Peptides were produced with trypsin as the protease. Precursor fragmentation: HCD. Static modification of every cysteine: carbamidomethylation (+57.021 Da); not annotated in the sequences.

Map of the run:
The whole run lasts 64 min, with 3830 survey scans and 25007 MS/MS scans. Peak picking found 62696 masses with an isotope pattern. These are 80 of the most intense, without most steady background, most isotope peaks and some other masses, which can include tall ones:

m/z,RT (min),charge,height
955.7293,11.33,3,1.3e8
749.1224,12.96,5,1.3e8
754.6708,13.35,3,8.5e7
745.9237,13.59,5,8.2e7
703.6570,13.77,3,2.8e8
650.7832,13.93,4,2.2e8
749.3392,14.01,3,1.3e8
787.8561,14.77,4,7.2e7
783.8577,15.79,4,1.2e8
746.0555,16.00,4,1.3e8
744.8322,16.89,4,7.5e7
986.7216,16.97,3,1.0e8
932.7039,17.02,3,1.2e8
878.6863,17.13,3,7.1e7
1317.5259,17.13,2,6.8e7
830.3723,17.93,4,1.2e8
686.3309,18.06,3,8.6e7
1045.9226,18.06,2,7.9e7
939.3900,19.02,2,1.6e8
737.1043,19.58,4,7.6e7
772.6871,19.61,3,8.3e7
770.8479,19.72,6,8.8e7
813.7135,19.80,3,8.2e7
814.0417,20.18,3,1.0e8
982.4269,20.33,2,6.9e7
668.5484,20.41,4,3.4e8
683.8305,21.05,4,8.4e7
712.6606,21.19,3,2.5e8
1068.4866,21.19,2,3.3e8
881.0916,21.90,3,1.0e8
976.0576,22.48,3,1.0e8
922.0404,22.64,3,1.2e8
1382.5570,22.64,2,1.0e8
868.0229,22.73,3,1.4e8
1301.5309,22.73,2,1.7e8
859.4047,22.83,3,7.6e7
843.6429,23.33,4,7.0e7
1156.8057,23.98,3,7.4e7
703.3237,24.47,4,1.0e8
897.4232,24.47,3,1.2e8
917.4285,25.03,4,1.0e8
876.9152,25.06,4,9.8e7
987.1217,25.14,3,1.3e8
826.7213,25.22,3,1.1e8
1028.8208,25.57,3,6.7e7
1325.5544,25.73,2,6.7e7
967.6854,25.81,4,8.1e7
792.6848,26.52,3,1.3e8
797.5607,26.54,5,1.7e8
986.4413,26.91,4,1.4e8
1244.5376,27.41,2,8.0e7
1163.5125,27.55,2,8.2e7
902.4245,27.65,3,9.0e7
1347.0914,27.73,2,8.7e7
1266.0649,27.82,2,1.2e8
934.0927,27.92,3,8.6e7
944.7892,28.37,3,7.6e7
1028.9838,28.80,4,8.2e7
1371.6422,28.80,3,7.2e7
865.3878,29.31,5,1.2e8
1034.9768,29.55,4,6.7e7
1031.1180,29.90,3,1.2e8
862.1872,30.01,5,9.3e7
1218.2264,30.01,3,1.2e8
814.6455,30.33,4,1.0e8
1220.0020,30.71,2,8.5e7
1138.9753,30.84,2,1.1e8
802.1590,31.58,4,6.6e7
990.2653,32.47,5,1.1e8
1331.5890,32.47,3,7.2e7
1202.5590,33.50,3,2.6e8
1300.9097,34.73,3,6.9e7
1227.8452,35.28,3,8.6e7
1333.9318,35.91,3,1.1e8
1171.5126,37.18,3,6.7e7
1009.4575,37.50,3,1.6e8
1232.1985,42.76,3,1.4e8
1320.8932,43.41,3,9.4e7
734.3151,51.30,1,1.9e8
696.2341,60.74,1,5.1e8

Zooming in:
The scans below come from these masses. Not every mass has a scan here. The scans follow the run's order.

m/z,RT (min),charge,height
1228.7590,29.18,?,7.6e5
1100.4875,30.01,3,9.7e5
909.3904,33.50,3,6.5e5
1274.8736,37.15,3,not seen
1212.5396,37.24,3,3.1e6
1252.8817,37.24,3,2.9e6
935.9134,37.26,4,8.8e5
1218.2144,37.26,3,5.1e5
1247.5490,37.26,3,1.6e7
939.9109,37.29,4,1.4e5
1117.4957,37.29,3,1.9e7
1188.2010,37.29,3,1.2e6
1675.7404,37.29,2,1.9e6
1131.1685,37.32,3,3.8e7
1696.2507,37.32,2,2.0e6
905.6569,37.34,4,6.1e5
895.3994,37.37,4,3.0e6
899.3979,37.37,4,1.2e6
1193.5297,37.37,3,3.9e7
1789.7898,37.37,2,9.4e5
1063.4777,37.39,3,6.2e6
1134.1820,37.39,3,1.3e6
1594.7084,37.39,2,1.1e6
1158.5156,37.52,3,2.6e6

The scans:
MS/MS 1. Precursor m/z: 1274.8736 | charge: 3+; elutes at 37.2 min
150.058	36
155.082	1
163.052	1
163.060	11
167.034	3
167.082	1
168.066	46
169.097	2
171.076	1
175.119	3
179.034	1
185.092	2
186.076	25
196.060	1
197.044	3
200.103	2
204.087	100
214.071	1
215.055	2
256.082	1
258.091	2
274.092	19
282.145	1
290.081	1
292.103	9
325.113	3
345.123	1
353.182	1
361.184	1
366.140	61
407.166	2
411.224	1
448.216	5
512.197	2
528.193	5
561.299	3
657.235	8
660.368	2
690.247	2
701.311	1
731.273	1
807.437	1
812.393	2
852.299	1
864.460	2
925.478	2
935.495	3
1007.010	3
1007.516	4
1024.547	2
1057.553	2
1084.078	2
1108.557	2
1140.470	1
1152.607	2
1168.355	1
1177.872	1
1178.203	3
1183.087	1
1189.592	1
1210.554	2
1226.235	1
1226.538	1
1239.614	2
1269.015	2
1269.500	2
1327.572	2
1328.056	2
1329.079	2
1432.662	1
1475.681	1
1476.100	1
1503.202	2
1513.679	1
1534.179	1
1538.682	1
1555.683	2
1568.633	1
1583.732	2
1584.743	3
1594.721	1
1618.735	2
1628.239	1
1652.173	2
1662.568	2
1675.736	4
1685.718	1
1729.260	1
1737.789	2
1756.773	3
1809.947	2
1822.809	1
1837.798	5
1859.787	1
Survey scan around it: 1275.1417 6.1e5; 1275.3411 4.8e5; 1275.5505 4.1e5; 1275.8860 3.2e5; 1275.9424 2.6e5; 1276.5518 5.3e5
Top candidate: LNDTTLQVLNTWYTK carrying about 2011 Da of N-glycan of unsettled composition, taking the precursor as the M+2 isotope peak
Assignment confidence: 90%
Runners-up: none in contention
Ion assignments: 204.087 HexNAc, 366.140 HexHexNAc, 168.066 HexNAc-2H2O, 186.076 HexNAc-H2O, 528.193 Hex2HexNAc, 1007.516 y_8-NH3+, 1007.010 Y1++, 925.478 y_7+, 1024.547 y_8+, 512.197 HexHexNAcFuc, 1152.607 y_9+, 812.393 y_6+, 1809.947 Y0+, 1108.557 Y2++, 411.224 y_3+

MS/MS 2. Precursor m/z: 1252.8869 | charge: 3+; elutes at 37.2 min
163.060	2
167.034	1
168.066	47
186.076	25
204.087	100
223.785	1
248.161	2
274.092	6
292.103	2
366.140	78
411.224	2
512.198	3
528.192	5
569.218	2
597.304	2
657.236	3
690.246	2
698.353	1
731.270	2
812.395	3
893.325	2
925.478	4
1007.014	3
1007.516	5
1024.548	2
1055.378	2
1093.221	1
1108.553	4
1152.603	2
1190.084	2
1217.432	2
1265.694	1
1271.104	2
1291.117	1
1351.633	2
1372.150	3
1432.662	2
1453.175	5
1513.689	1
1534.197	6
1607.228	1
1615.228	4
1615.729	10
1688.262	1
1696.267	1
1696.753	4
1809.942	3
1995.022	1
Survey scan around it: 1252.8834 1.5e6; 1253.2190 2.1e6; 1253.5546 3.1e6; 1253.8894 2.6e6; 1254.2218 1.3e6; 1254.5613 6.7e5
Top candidate: LNDTTLQVLNTWYTK, glycosylated (about 1947 Da of glycan, composition uncertain)
Assignment confidence: 90%
Runners-up: none in contention
Ion assignments: 204.087 HexNAc, 366.140 HexHexNAc, 168.066 HexNAc-2H2O, 186.076 HexNAc-H2O, 528.192 Hex2HexNAc, 1007.516 y_8-NH3+, 1108.553 Y2++, 925.478 y_7+, 1007.014 Y1++, 1809.942 Y0+, 812.395 y_6+, 1152.603 y_9+, 411.224 y_3+, 597.304 y_4+, 1024.548 y_8+, 248.161 y_2+, 1351.633 Y5++, 698.353 y_5+, 1265.694 y_10+

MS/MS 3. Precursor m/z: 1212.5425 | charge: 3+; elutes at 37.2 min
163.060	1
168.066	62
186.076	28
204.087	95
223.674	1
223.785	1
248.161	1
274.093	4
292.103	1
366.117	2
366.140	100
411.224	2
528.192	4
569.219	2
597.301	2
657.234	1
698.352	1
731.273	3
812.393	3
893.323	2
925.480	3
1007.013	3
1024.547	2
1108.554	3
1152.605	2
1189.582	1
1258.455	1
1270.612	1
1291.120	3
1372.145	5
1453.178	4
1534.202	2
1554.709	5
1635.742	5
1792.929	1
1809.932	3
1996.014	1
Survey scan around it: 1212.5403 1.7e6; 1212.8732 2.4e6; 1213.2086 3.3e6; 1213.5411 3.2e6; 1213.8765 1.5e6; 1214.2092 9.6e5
Top candidate: LNDTTLQVLNTWYTK, glycosylated (about 1826 Da of glycan, composition uncertain)
Assignment confidence: 90%
Runners-up: none in contention
Ion assignments: 366.140 HexHexNAc, 204.087 HexNAc, 168.066 HexNAc-2H2O, 186.076 HexNAc-H2O, 528.192 Hex2HexNAc, 1108.554 Y2++, 925.480 y_7+, 1007.013 Y1++, 812.393 y_6+, 1809.932 Y0+, 1152.605 y_9+, 411.224 y_3+, 1024.547 y_8+, 597.301 y_4+, 1270.612 Y4++, 698.352 y_5+, 248.161 y_2+, 1189.582 Y3++

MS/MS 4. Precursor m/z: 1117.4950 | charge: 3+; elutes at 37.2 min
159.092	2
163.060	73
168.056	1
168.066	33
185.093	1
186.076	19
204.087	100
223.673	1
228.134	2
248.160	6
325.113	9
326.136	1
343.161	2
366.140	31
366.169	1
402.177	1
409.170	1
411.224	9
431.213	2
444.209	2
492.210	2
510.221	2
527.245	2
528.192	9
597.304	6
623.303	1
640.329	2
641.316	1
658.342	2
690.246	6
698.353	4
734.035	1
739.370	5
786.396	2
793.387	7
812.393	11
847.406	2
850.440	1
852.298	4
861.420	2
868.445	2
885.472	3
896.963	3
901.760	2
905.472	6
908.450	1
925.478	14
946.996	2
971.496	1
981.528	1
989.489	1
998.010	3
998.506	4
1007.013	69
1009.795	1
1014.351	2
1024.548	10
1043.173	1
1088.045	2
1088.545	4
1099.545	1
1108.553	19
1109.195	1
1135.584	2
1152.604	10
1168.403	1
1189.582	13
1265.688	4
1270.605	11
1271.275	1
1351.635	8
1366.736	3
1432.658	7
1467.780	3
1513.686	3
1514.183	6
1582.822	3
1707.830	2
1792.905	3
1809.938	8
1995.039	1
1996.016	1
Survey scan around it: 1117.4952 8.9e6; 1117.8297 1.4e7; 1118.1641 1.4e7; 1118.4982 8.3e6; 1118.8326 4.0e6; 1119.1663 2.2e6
Top candidate: LN(+1540.53)DTTLQVLNTWYTK
Assignment confidence: 90%
Runners-up: none in contention
Ion assignments: 204.087 HexNAc, 1007.013 Y1++, 168.066 HexNAc-2H2O, 366.140 HexHexNAc, 1108.553 Y2++, 186.076 HexNAc-H2O, 925.478 y_7+, 1189.582 Y3++, 1270.605 Y4++, 812.393 y_6+, 1152.604 y_9+, 1024.548 y_8+, 411.224 y_3+, 528.192 Hex2HexNAc, 1809.938 Y0+, 1351.635 Y5++, 793.387 Y3+++, 248.160 y_2+, 905.472 Y0++, 597.304 y_4+, 739.370 Y2+++, 1265.688 y_10+, 698.353 y_5+, 885.472 b_8+, 1366.736 y_11+, 1467.780 y_12+, 1582.822 y_13+, 228.134 b_2+, 658.342 b_6+, 1135.584 y_9-NH3+, 847.406 Y4+++, 786.396 b_7+, 527.245 b_5-H2O+, 868.445 b_8-NH3+, 444.209 b_4+, 343.161 b_3+, 640.329 b_6-H2O+, 431.213 int. DTTL, 159.092 W immonium, 641.316 b_6-NH3+, 981.528 b_9-NH3+, 326.136 b_3-NH3+, 908.450 y_7-NH3+, 402.177 int. NTW

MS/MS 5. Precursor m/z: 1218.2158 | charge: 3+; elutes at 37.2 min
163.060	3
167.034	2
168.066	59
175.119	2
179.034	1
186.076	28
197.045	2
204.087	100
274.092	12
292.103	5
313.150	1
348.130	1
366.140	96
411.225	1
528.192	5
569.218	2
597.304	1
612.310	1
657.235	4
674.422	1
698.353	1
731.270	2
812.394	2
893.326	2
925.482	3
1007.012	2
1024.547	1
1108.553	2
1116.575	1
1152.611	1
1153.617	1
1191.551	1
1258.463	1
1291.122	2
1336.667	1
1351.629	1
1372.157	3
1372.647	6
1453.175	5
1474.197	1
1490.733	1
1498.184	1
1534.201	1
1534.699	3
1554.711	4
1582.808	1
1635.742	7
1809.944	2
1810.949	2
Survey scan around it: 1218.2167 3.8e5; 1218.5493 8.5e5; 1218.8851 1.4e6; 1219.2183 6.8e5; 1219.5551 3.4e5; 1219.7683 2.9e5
Top candidate: LNDTTLQVLNTWYTK with an N-glycan of about 1841 Da, composition not settled, taking the precursor as the M+2 isotope peak
Assignment confidence: 90%
Runners-up: none in contention
Ion assignments: 204.087 HexNAc, 366.140 HexHexNAc, 168.066 HexNAc-2H2O, 186.076 HexNAc-H2O, 274.092 NeuAc-H2O, 528.192 Hex2HexNAc, 292.103 NeuAc, 657.235 HexHexNAcNeuAc, 925.482 y_7+, 1007.012 Y1++, 812.394 y_6+, 1108.553 Y2++, 1810.949 Y0+ 13C, 1809.944 Y0+, 1024.547 y_8+, 1582.808 y_13+, 411.225 y_3+, 1351.629 Y5++, 1153.617 y_9+ 13C, 1152.611 y_9+, 597.304 y_4+, 698.353 y_5+

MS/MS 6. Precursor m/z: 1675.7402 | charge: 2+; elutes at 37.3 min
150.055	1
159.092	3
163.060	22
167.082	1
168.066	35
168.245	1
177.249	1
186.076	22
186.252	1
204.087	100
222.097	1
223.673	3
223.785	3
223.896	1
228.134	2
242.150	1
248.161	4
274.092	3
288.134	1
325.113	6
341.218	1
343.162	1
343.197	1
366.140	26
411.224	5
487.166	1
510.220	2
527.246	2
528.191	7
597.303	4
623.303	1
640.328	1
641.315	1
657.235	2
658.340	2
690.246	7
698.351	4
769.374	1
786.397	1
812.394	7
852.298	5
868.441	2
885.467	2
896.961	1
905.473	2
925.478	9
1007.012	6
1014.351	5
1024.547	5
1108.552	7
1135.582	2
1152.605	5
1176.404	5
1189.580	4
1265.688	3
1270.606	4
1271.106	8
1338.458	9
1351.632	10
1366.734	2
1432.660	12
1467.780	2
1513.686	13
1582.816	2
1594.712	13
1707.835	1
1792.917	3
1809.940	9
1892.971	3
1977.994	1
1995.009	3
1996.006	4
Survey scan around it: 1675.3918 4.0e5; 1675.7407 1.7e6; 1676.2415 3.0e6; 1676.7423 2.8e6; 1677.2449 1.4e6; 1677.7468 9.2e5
Top candidate: LN(+1540.53)DTTLQVLNTWYTK
Assignment confidence: 90%
Runners-up: none in contention
Ion assignments: 204.087 HexNAc, 168.066 HexNAc-2H2O, 366.140 HexHexNAc, 186.076 HexNAc-H2O, 1351.632 Y5++, 925.478 y_7+, 1809.940 Y0+, 1271.106 Y4++ 13C, 812.394 y_6+, 1108.552 Y2++, 528.191 Hex2HexNAc, 1007.012 Y1++, 1152.605 y_9+, 1024.547 y_8+, 411.224 y_3+, 597.303 y_4+, 1270.606 Y4++, 1189.580 Y3++, 248.161 y_2+, 698.351 y_5+, 1265.688 y_10+, 159.092 W immonium, 228.134 b_2+, 1467.780 y_12+, 885.467 b_8+, 1366.734 y_11+, 658.340 b_6+, 868.441 b_8-NH3+, 905.473 Y0++, 1582.816 y_13+, 1135.582 y_9-NH3+, 527.246 b_5-H2O+, 341.218 int. LQV, 242.150 int. LQ, 343.162 b_3+, 288.134 int. TW, 641.315 b_6-NH3+, 769.374 b_7-NH3+, 640.328 b_6-H2O+, 343.197 int. TLQ, 786.397 b_7+

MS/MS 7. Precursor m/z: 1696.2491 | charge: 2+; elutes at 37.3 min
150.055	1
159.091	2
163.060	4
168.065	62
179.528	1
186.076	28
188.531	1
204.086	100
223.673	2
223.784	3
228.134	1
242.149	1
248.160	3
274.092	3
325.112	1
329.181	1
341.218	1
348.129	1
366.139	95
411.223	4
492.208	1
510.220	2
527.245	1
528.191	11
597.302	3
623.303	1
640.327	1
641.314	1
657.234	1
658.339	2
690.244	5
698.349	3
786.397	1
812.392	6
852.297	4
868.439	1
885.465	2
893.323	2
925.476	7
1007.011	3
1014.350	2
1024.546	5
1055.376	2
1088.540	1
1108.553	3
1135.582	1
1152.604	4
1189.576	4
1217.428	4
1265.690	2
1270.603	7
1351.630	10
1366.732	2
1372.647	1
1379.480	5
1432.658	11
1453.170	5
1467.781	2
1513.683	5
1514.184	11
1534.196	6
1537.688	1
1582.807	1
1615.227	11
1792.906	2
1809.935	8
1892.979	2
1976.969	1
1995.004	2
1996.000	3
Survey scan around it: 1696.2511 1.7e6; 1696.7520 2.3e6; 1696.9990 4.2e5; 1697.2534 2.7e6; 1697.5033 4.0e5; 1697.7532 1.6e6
Top candidate: LN(+1581.56)DTTLQVLNTWYTK
Assignment confidence: 90%
Runners-up: none in contention
Ion assignments: 204.086 HexNAc, 366.139 HexHexNAc, 168.065 HexNAc-2H2O, 186.076 HexNAc-H2O, 528.191 Hex2HexNAc, 1351.630 Y5++, 1809.935 Y0+, 925.476 y_7+, 1270.603 Y4++, 812.392 y_6+, 1024.546 y_8+, 1189.576 Y3++, 1152.604 y_9+, 411.223 y_3+, 597.302 y_4+, 248.160 y_2+, 698.349 y_5+, 1007.011 Y1++, 1108.553 Y2++, 1265.690 y_10+, 159.091 W immonium, 1467.781 y_12+, 1366.732 y_11+, 885.465 b_8+, 658.339 b_6+, 527.245 b_5-H2O+, 228.134 b_2+, 868.439 b_8-NH3+, 1582.807 y_13+, 242.149 int. LQ, 341.218 int. LQV, 641.314 b_6-NH3+, 786.397 b_7+, 640.327 b_6-H2O+, 1135.582 y_9-NH3+, 329.181 int. LNT

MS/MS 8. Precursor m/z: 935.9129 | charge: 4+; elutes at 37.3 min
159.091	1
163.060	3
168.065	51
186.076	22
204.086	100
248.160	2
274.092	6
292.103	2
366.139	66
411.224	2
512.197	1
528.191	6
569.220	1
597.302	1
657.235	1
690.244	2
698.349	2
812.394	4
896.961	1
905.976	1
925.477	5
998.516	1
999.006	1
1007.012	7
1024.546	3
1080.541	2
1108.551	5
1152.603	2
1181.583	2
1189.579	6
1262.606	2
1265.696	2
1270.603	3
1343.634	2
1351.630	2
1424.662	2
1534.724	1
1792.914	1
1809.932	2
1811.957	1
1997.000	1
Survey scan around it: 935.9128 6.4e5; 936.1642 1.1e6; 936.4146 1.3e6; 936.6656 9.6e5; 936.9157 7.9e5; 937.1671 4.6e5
Top candidate: LNDTTLQVLNTWYTK, glycosylated (about 1931 Da of glycan, composition uncertain)
Assignment confidence: 90%
Runners-up: none in contention
Ion assignments: 204.086 HexNAc, 366.139 HexHexNAc, 168.065 HexNAc-2H2O, 186.076 HexNAc-H2O, 1007.012 Y1++, 528.191 Hex2HexNAc, 1189.579 Y3++, 925.477 y_7+, 1108.551 Y2++, 812.394 y_6+, 1024.546 y_8+, 1270.603 Y4++, 1152.603 y_9+, 411.224 y_3+, 1809.932 Y0+, 1351.630 Y5++, 1181.583 Y2+Fuc++, 698.349 y_5+, 248.160 y_2+, 1265.696 y_10+, 597.302 y_4+, 159.091 W immonium, 512.197 HexHexNAcFuc

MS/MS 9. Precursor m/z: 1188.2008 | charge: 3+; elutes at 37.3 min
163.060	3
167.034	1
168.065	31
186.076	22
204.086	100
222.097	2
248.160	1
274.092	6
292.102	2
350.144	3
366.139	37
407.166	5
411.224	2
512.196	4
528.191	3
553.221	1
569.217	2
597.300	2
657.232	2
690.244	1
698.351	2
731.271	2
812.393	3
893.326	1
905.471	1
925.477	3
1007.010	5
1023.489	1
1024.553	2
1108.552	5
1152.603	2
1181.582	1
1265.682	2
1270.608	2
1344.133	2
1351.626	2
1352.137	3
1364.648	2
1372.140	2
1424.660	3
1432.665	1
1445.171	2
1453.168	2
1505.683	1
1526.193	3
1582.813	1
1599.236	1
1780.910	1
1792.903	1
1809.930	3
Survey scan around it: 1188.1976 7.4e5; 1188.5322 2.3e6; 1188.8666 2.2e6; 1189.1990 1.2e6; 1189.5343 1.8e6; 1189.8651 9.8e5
Top candidate: LNDTTLQVLNTWYTK with an N-glycan of about 1753 Da, composition not settled
Assignment confidence: 90%
Runners-up: none in contention
Ion assignments: 204.086 HexNAc, 366.139 HexHexNAc, 168.065 HexNAc-2H2O, 186.076 HexNAc-H2O, 1007.010 Y1++, 1108.552 Y2++, 512.196 HexHexNAcFuc, 1809.930 Y0+, 528.191 Hex2HexNAc, 1352.137 Y5++ 13C, 925.477 y_7+, 812.393 y_6+, 1270.608 Y4++, 1024.553 y_8+, 1152.603 y_9+, 411.224 y_3+, 698.351 y_5+, 1351.626 Y5++, 597.300 y_4+, 1265.682 y_10+, 1181.582 Y2+Fuc++, 905.471 Y0++, 248.160 y_2+, 1582.813 y_13+

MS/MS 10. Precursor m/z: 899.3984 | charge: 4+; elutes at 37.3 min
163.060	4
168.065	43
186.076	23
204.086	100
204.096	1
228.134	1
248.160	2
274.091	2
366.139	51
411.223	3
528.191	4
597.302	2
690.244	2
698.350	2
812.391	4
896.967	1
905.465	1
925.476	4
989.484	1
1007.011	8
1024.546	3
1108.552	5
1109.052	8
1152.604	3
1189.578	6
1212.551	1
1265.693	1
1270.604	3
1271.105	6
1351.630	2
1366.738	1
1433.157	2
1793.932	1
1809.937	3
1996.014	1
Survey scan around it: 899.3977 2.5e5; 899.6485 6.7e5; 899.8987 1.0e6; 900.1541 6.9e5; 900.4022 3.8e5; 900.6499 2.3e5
Top candidate: LN(+1784.63)DTTLQVLNTWYTK
Assignment confidence: 90%
Runners-up: none in contention
Ion assignments: 204.086 HexNAc, 366.139 HexHexNAc, 168.065 HexNAc-2H2O, 186.076 HexNAc-H2O, 1007.011 Y1++, 1109.052 Y2++ 13C, 1271.105 Y4++ 13C, 1189.578 Y3++, 1108.552 Y2++, 925.476 y_7+, 528.191 Hex2HexNAc, 812.391 y_6+, 1270.604 Y4++, 1024.546 y_8+, 1809.937 Y0+, 1152.604 y_9+, 411.223 y_3+, 1351.630 Y5++, 248.160 y_2+, 698.350 y_5+, 597.302 y_4+, 1265.693 y_10+, 228.134 b_2+, 905.465 Y0++, 1366.738 y_11+

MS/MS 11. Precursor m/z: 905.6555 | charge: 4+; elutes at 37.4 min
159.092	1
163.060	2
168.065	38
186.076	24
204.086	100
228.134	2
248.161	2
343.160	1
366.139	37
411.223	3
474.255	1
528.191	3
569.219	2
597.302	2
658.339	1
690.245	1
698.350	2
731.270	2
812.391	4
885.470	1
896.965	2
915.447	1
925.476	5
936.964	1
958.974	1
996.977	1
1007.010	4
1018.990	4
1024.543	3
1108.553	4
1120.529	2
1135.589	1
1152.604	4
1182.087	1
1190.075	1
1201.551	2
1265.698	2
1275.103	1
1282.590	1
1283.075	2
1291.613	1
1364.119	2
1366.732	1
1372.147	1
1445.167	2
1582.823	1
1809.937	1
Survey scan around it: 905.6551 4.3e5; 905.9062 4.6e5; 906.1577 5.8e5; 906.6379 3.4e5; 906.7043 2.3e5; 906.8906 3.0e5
Top candidate: LNDTTLQVLNTWYTK, glycosylated (about 1810 Da of glycan, composition uncertain)
Assignment confidence: 90%
Runners-up: none in contention
Ion assignments: 204.086 HexNAc, 168.065 HexNAc-2H2O, 366.139 HexHexNAc, 186.076 HexNAc-H2O, 925.476 y_7+, 812.391 y_6+, 1152.604 y_9+, 1007.010 Y1++, 1108.553 Y2++, 1024.543 y_8+, 411.223 y_3+, 528.191 Hex2HexNAc, 597.302 y_4+, 248.161 y_2+, 698.350 y_5+, 228.134 b_2+, 1265.698 y_10+, 1809.937 Y0+, 159.092 W immonium, 343.160 b_3+, 1366.732 y_11+, 885.470 b_8+, 658.339 b_6+

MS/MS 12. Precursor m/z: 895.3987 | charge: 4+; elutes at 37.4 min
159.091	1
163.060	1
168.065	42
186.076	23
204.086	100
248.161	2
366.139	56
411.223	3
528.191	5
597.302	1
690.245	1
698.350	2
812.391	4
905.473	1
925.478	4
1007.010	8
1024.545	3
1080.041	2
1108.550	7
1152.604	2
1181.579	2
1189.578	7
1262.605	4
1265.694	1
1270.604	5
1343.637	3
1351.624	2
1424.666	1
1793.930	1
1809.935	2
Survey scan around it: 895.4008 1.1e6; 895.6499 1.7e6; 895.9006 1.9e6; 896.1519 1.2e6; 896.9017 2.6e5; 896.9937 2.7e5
Top candidate: LN(+1768.64)DTTLQVLNTWYTK
Assignment confidence: 90%
Runners-up: none in contention
Ion assignments: 204.086 HexNAc, 366.139 HexHexNAc, 168.065 HexNAc-2H2O, 186.076 HexNAc-H2O, 1007.010 Y1++, 1189.578 Y3++, 1108.550 Y2++, 1270.604 Y4++, 528.191 Hex2HexNAc, 925.478 y_7+, 812.391 y_6+, 1024.545 y_8+, 411.223 y_3+, 1080.041 Y1+Fuc++, 1152.604 y_9+, 1809.935 Y0+, 1181.579 Y2+Fuc++, 248.161 y_2+, 698.350 y_5+, 1351.624 Y5++, 597.302 y_4+, 1265.694 y_10+, 905.473 Y0++, 159.091 W immonium

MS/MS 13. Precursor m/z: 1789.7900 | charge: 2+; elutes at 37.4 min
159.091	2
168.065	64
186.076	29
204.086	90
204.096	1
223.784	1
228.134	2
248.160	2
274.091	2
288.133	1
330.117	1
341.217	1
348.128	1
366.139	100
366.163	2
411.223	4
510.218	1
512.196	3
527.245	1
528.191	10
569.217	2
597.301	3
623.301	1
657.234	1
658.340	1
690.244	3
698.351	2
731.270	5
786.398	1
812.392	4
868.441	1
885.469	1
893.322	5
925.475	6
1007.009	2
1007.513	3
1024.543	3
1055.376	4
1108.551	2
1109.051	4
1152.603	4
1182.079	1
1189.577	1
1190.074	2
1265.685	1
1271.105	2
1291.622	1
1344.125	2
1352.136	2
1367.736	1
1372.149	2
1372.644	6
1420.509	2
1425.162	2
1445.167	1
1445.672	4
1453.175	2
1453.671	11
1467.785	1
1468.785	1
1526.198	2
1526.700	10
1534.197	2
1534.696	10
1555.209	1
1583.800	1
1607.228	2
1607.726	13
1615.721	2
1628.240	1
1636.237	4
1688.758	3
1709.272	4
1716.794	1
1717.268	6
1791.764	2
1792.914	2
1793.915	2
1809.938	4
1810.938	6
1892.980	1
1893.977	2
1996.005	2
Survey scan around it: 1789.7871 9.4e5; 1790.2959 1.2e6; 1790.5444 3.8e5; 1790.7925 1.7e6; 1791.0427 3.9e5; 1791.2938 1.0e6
Top candidate: LN(+1768.64)DTTLQVLNTWYTK
Assignment confidence: 90%
Runners-up: none in contention
Ion assignments: 366.139 HexHexNAc, 204.086 HexNAc, 168.065 HexNAc-2H2O, 186.076 HexNAc-H2O, 528.191 Hex2HexNAc, 1810.938 Y0+ 13C, 925.475 y_7+, 812.392 y_6+, 1809.938 Y0+, 1109.051 Y2++ 13C, 1152.603 y_9+, 411.223 y_3+, 1024.543 y_8+, 512.196 HexHexNAcFuc, 597.301 y_4+, 1007.513 y_8-NH3+, 248.160 y_2+, 1190.074 Y3++ 13C, 698.351 y_5+, 1108.551 Y2++, 228.134 b_2+, 1007.009 Y1++, 159.091 W immonium, 1265.685 y_10+, 868.441 b_8-NH3+, 1468.785 y_12+ 13C, 1467.785 y_12+, 527.245 b_5-H2O+, 658.340 b_6+, 786.398 b_7+, 288.133 int. TW, 1189.577 Y3++, 885.469 b_8+, 341.217 int. LQV

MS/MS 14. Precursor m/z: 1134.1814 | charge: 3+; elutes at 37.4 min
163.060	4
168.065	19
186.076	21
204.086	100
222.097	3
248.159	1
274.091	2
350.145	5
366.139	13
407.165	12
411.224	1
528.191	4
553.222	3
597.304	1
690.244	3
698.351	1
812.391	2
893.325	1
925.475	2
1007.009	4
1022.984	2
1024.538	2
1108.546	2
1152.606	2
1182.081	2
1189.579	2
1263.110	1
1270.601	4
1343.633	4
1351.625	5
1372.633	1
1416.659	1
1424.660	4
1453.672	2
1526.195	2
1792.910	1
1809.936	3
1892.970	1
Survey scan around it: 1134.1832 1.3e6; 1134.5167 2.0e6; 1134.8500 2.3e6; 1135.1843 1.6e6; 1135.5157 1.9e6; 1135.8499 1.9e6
Top candidate: LNDTTLQVLNTWYTK, glycosylated (about 1591 Da of glycan, composition uncertain)
Assignment confidence: 90%
Runners-up: none in contention
Ion assignments: 204.086 HexNAc, 186.076 HexNAc-H2O, 168.065 HexNAc-2H2O, 366.139 HexHexNAc, 1351.625 Y5++, 1270.601 Y4++, 528.191 Hex2HexNAc, 1007.009 Y1++, 1809.936 Y0+, 812.391 y_6+, 925.475 y_7+, 1108.546 Y2++, 1189.579 Y3++, 1024.538 y_8+, 1152.606 y_9+, 248.159 y_2+, 597.304 y_4+, 698.351 y_5+, 411.224 y_3+

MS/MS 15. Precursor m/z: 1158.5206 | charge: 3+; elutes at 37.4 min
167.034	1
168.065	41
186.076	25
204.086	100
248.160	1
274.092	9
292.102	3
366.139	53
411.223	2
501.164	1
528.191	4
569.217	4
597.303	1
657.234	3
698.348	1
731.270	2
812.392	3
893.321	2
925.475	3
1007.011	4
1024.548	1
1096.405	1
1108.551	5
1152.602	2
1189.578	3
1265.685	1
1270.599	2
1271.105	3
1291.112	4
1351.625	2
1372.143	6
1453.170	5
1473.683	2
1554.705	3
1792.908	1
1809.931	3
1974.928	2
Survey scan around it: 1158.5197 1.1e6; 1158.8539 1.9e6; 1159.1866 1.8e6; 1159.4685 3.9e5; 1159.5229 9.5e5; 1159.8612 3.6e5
Top candidate: LNDTTLQVLNTWYTK, glycosylated (about 1664 Da of glycan, composition uncertain)
Assignment confidence: 90%
Runners-up: none in contention
Ion assignments: 204.086 HexNAc, 366.139 HexHexNAc, 168.065 HexNAc-2H2O, 186.076 HexNAc-H2O, 1108.551 Y2++, 1007.011 Y1++, 528.191 Hex2HexNAc, 925.475 y_7+, 1809.931 Y0+, 812.392 y_6+, 1271.105 Y4++ 13C, 1189.578 Y3++, 1152.602 y_9+, 411.223 y_3+, 1351.625 Y5++, 1270.599 Y4++, 1024.548 y_8+, 248.160 y_2+, 698.348 y_5+, 597.303 y_4+, 1265.685 y_10+

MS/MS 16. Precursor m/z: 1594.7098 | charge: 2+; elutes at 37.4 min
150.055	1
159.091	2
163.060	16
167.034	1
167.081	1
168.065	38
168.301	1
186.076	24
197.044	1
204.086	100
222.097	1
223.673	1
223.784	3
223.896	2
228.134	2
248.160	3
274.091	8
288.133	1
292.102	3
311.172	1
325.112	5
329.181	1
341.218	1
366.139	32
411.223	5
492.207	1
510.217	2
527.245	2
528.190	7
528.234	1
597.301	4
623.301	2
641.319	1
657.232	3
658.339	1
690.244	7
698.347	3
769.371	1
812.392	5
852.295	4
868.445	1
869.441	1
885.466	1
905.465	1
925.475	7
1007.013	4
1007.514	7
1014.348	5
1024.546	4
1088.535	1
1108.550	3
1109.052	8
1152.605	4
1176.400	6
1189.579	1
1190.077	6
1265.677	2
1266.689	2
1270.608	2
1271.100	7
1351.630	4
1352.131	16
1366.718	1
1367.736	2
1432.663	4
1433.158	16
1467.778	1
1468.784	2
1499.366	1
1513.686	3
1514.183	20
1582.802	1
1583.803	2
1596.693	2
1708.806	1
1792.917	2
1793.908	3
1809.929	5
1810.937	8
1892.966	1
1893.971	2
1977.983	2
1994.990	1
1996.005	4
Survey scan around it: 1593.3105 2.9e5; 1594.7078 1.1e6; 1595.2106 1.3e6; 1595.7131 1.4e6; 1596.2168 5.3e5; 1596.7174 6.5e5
Top candidate: LNDTTLQVLNTWYTK with an N-glycan of about 1378 Da, composition not settled
Assignment confidence: 90%
Runners-up: none in contention
Ion assignments: 204.086 HexNAc, 168.065 HexNAc-2H2O, 366.139 HexHexNAc, 186.076 HexNAc-H2O, 1109.052 Y2++ 13C, 1810.937 Y0+ 13C, 1271.100 Y4++ 13C, 1007.514 y_8-NH3+, 925.475 y_7+, 528.190 Hex2HexNAc, 812.392 y_6+, 411.223 y_3+, 1809.929 Y0+, 597.301 y_4+, 1152.605 y_9+, 1024.546 y_8+, 1351.630 Y5++, 1007.013 Y1++, 248.160 y_2+, 1108.550 Y2++, 698.347 y_5+, 1270.608 Y4++, 228.134 b_2+, 1266.689 y_10+ 13C, 159.091 W immonium, 1583.803 y_13+ 13C, 1265.677 y_10+, 1468.784 y_12+ 13C, 527.245 b_5-H2O+, 1366.718 y_11+, 885.466 b_8+, 288.133 int. TW, 641.319 b_6-NH3+, 658.339 b_6+, 1189.579 Y3++, 341.218 int. LQV, 769.371 b_7-NH3+, 311.172 int. LNT-H2O, 1582.802 y_13+, 528.234 b_5-NH3+, 1467.778 y_12+, 329.181 int. LNT, 868.445 b_8-NH3+, 905.465 Y0++

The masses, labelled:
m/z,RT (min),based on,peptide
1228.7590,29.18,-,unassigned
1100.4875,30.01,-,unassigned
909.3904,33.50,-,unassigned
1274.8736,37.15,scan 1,"LNDTTLQVLNTWYTK, glycosylated (about 2011 Da of glycan, composition uncertain), taking the precursor as the M+2 isotope peak"
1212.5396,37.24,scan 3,"LNDTTLQVLNTWYTK with an N-glycan of about 1826 Da, composition not settled"
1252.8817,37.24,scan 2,LNDTTLQVLNTWYTK carrying about 1947 Da of N-glycan of unsettled composition
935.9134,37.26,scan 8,LNDTTLQVLNTWYTK carrying about 1931 Da of N-glycan of unsettled composition
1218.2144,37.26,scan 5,"LNDTTLQVLNTWYTK with an N-glycan of about 1841 Da, composition not settled, taking the precursor as the M+2 isotope peak"
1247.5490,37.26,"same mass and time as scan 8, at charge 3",LNDTTLQVLNTWYTK plus an N-glycan near 1931 Da; its composition is open
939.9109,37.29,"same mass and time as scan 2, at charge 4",LNDTTLQVLNTWYTK carrying about 1947 Da of N-glycan of unsettled composition
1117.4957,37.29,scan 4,LN(+1540.53)DTTLQVLNTWYTK
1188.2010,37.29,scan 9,LNDTTLQVLNTWYTK carrying about 1753 Da of N-glycan of unsettled composition
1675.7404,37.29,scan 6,LN(+1540.53)DTTLQVLNTWYTK
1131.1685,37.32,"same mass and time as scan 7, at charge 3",LN(+1581.56)DTTLQVLNTWYTK
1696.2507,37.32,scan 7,LN(+1581.56)DTTLQVLNTWYTK
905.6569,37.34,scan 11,LNDTTLQVLNTWYTK carrying about 1810 Da of N-glycan of unsettled composition
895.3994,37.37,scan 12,LN(+1768.64)DTTLQVLNTWYTK
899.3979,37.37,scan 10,LN(+1784.63)DTTLQVLNTWYTK
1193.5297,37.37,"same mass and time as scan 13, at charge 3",LN(+1768.64)DTTLQVLNTWYTK
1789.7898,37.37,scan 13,LN(+1768.64)DTTLQVLNTWYTK
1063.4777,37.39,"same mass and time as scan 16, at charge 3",LNDTTLQVLNTWYTK plus an N-glycan near 1378 Da; its composition is open
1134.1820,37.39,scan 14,LNDTTLQVLNTWYTK carrying about 1591 Da of N-glycan of unsettled composition
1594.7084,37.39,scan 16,LNDTTLQVLNTWYTK plus an N-glycan near 1378 Da; its composition is open
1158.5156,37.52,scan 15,"LNDTTLQVLNTWYTK with an N-glycan of about 1664 Da, composition not settled"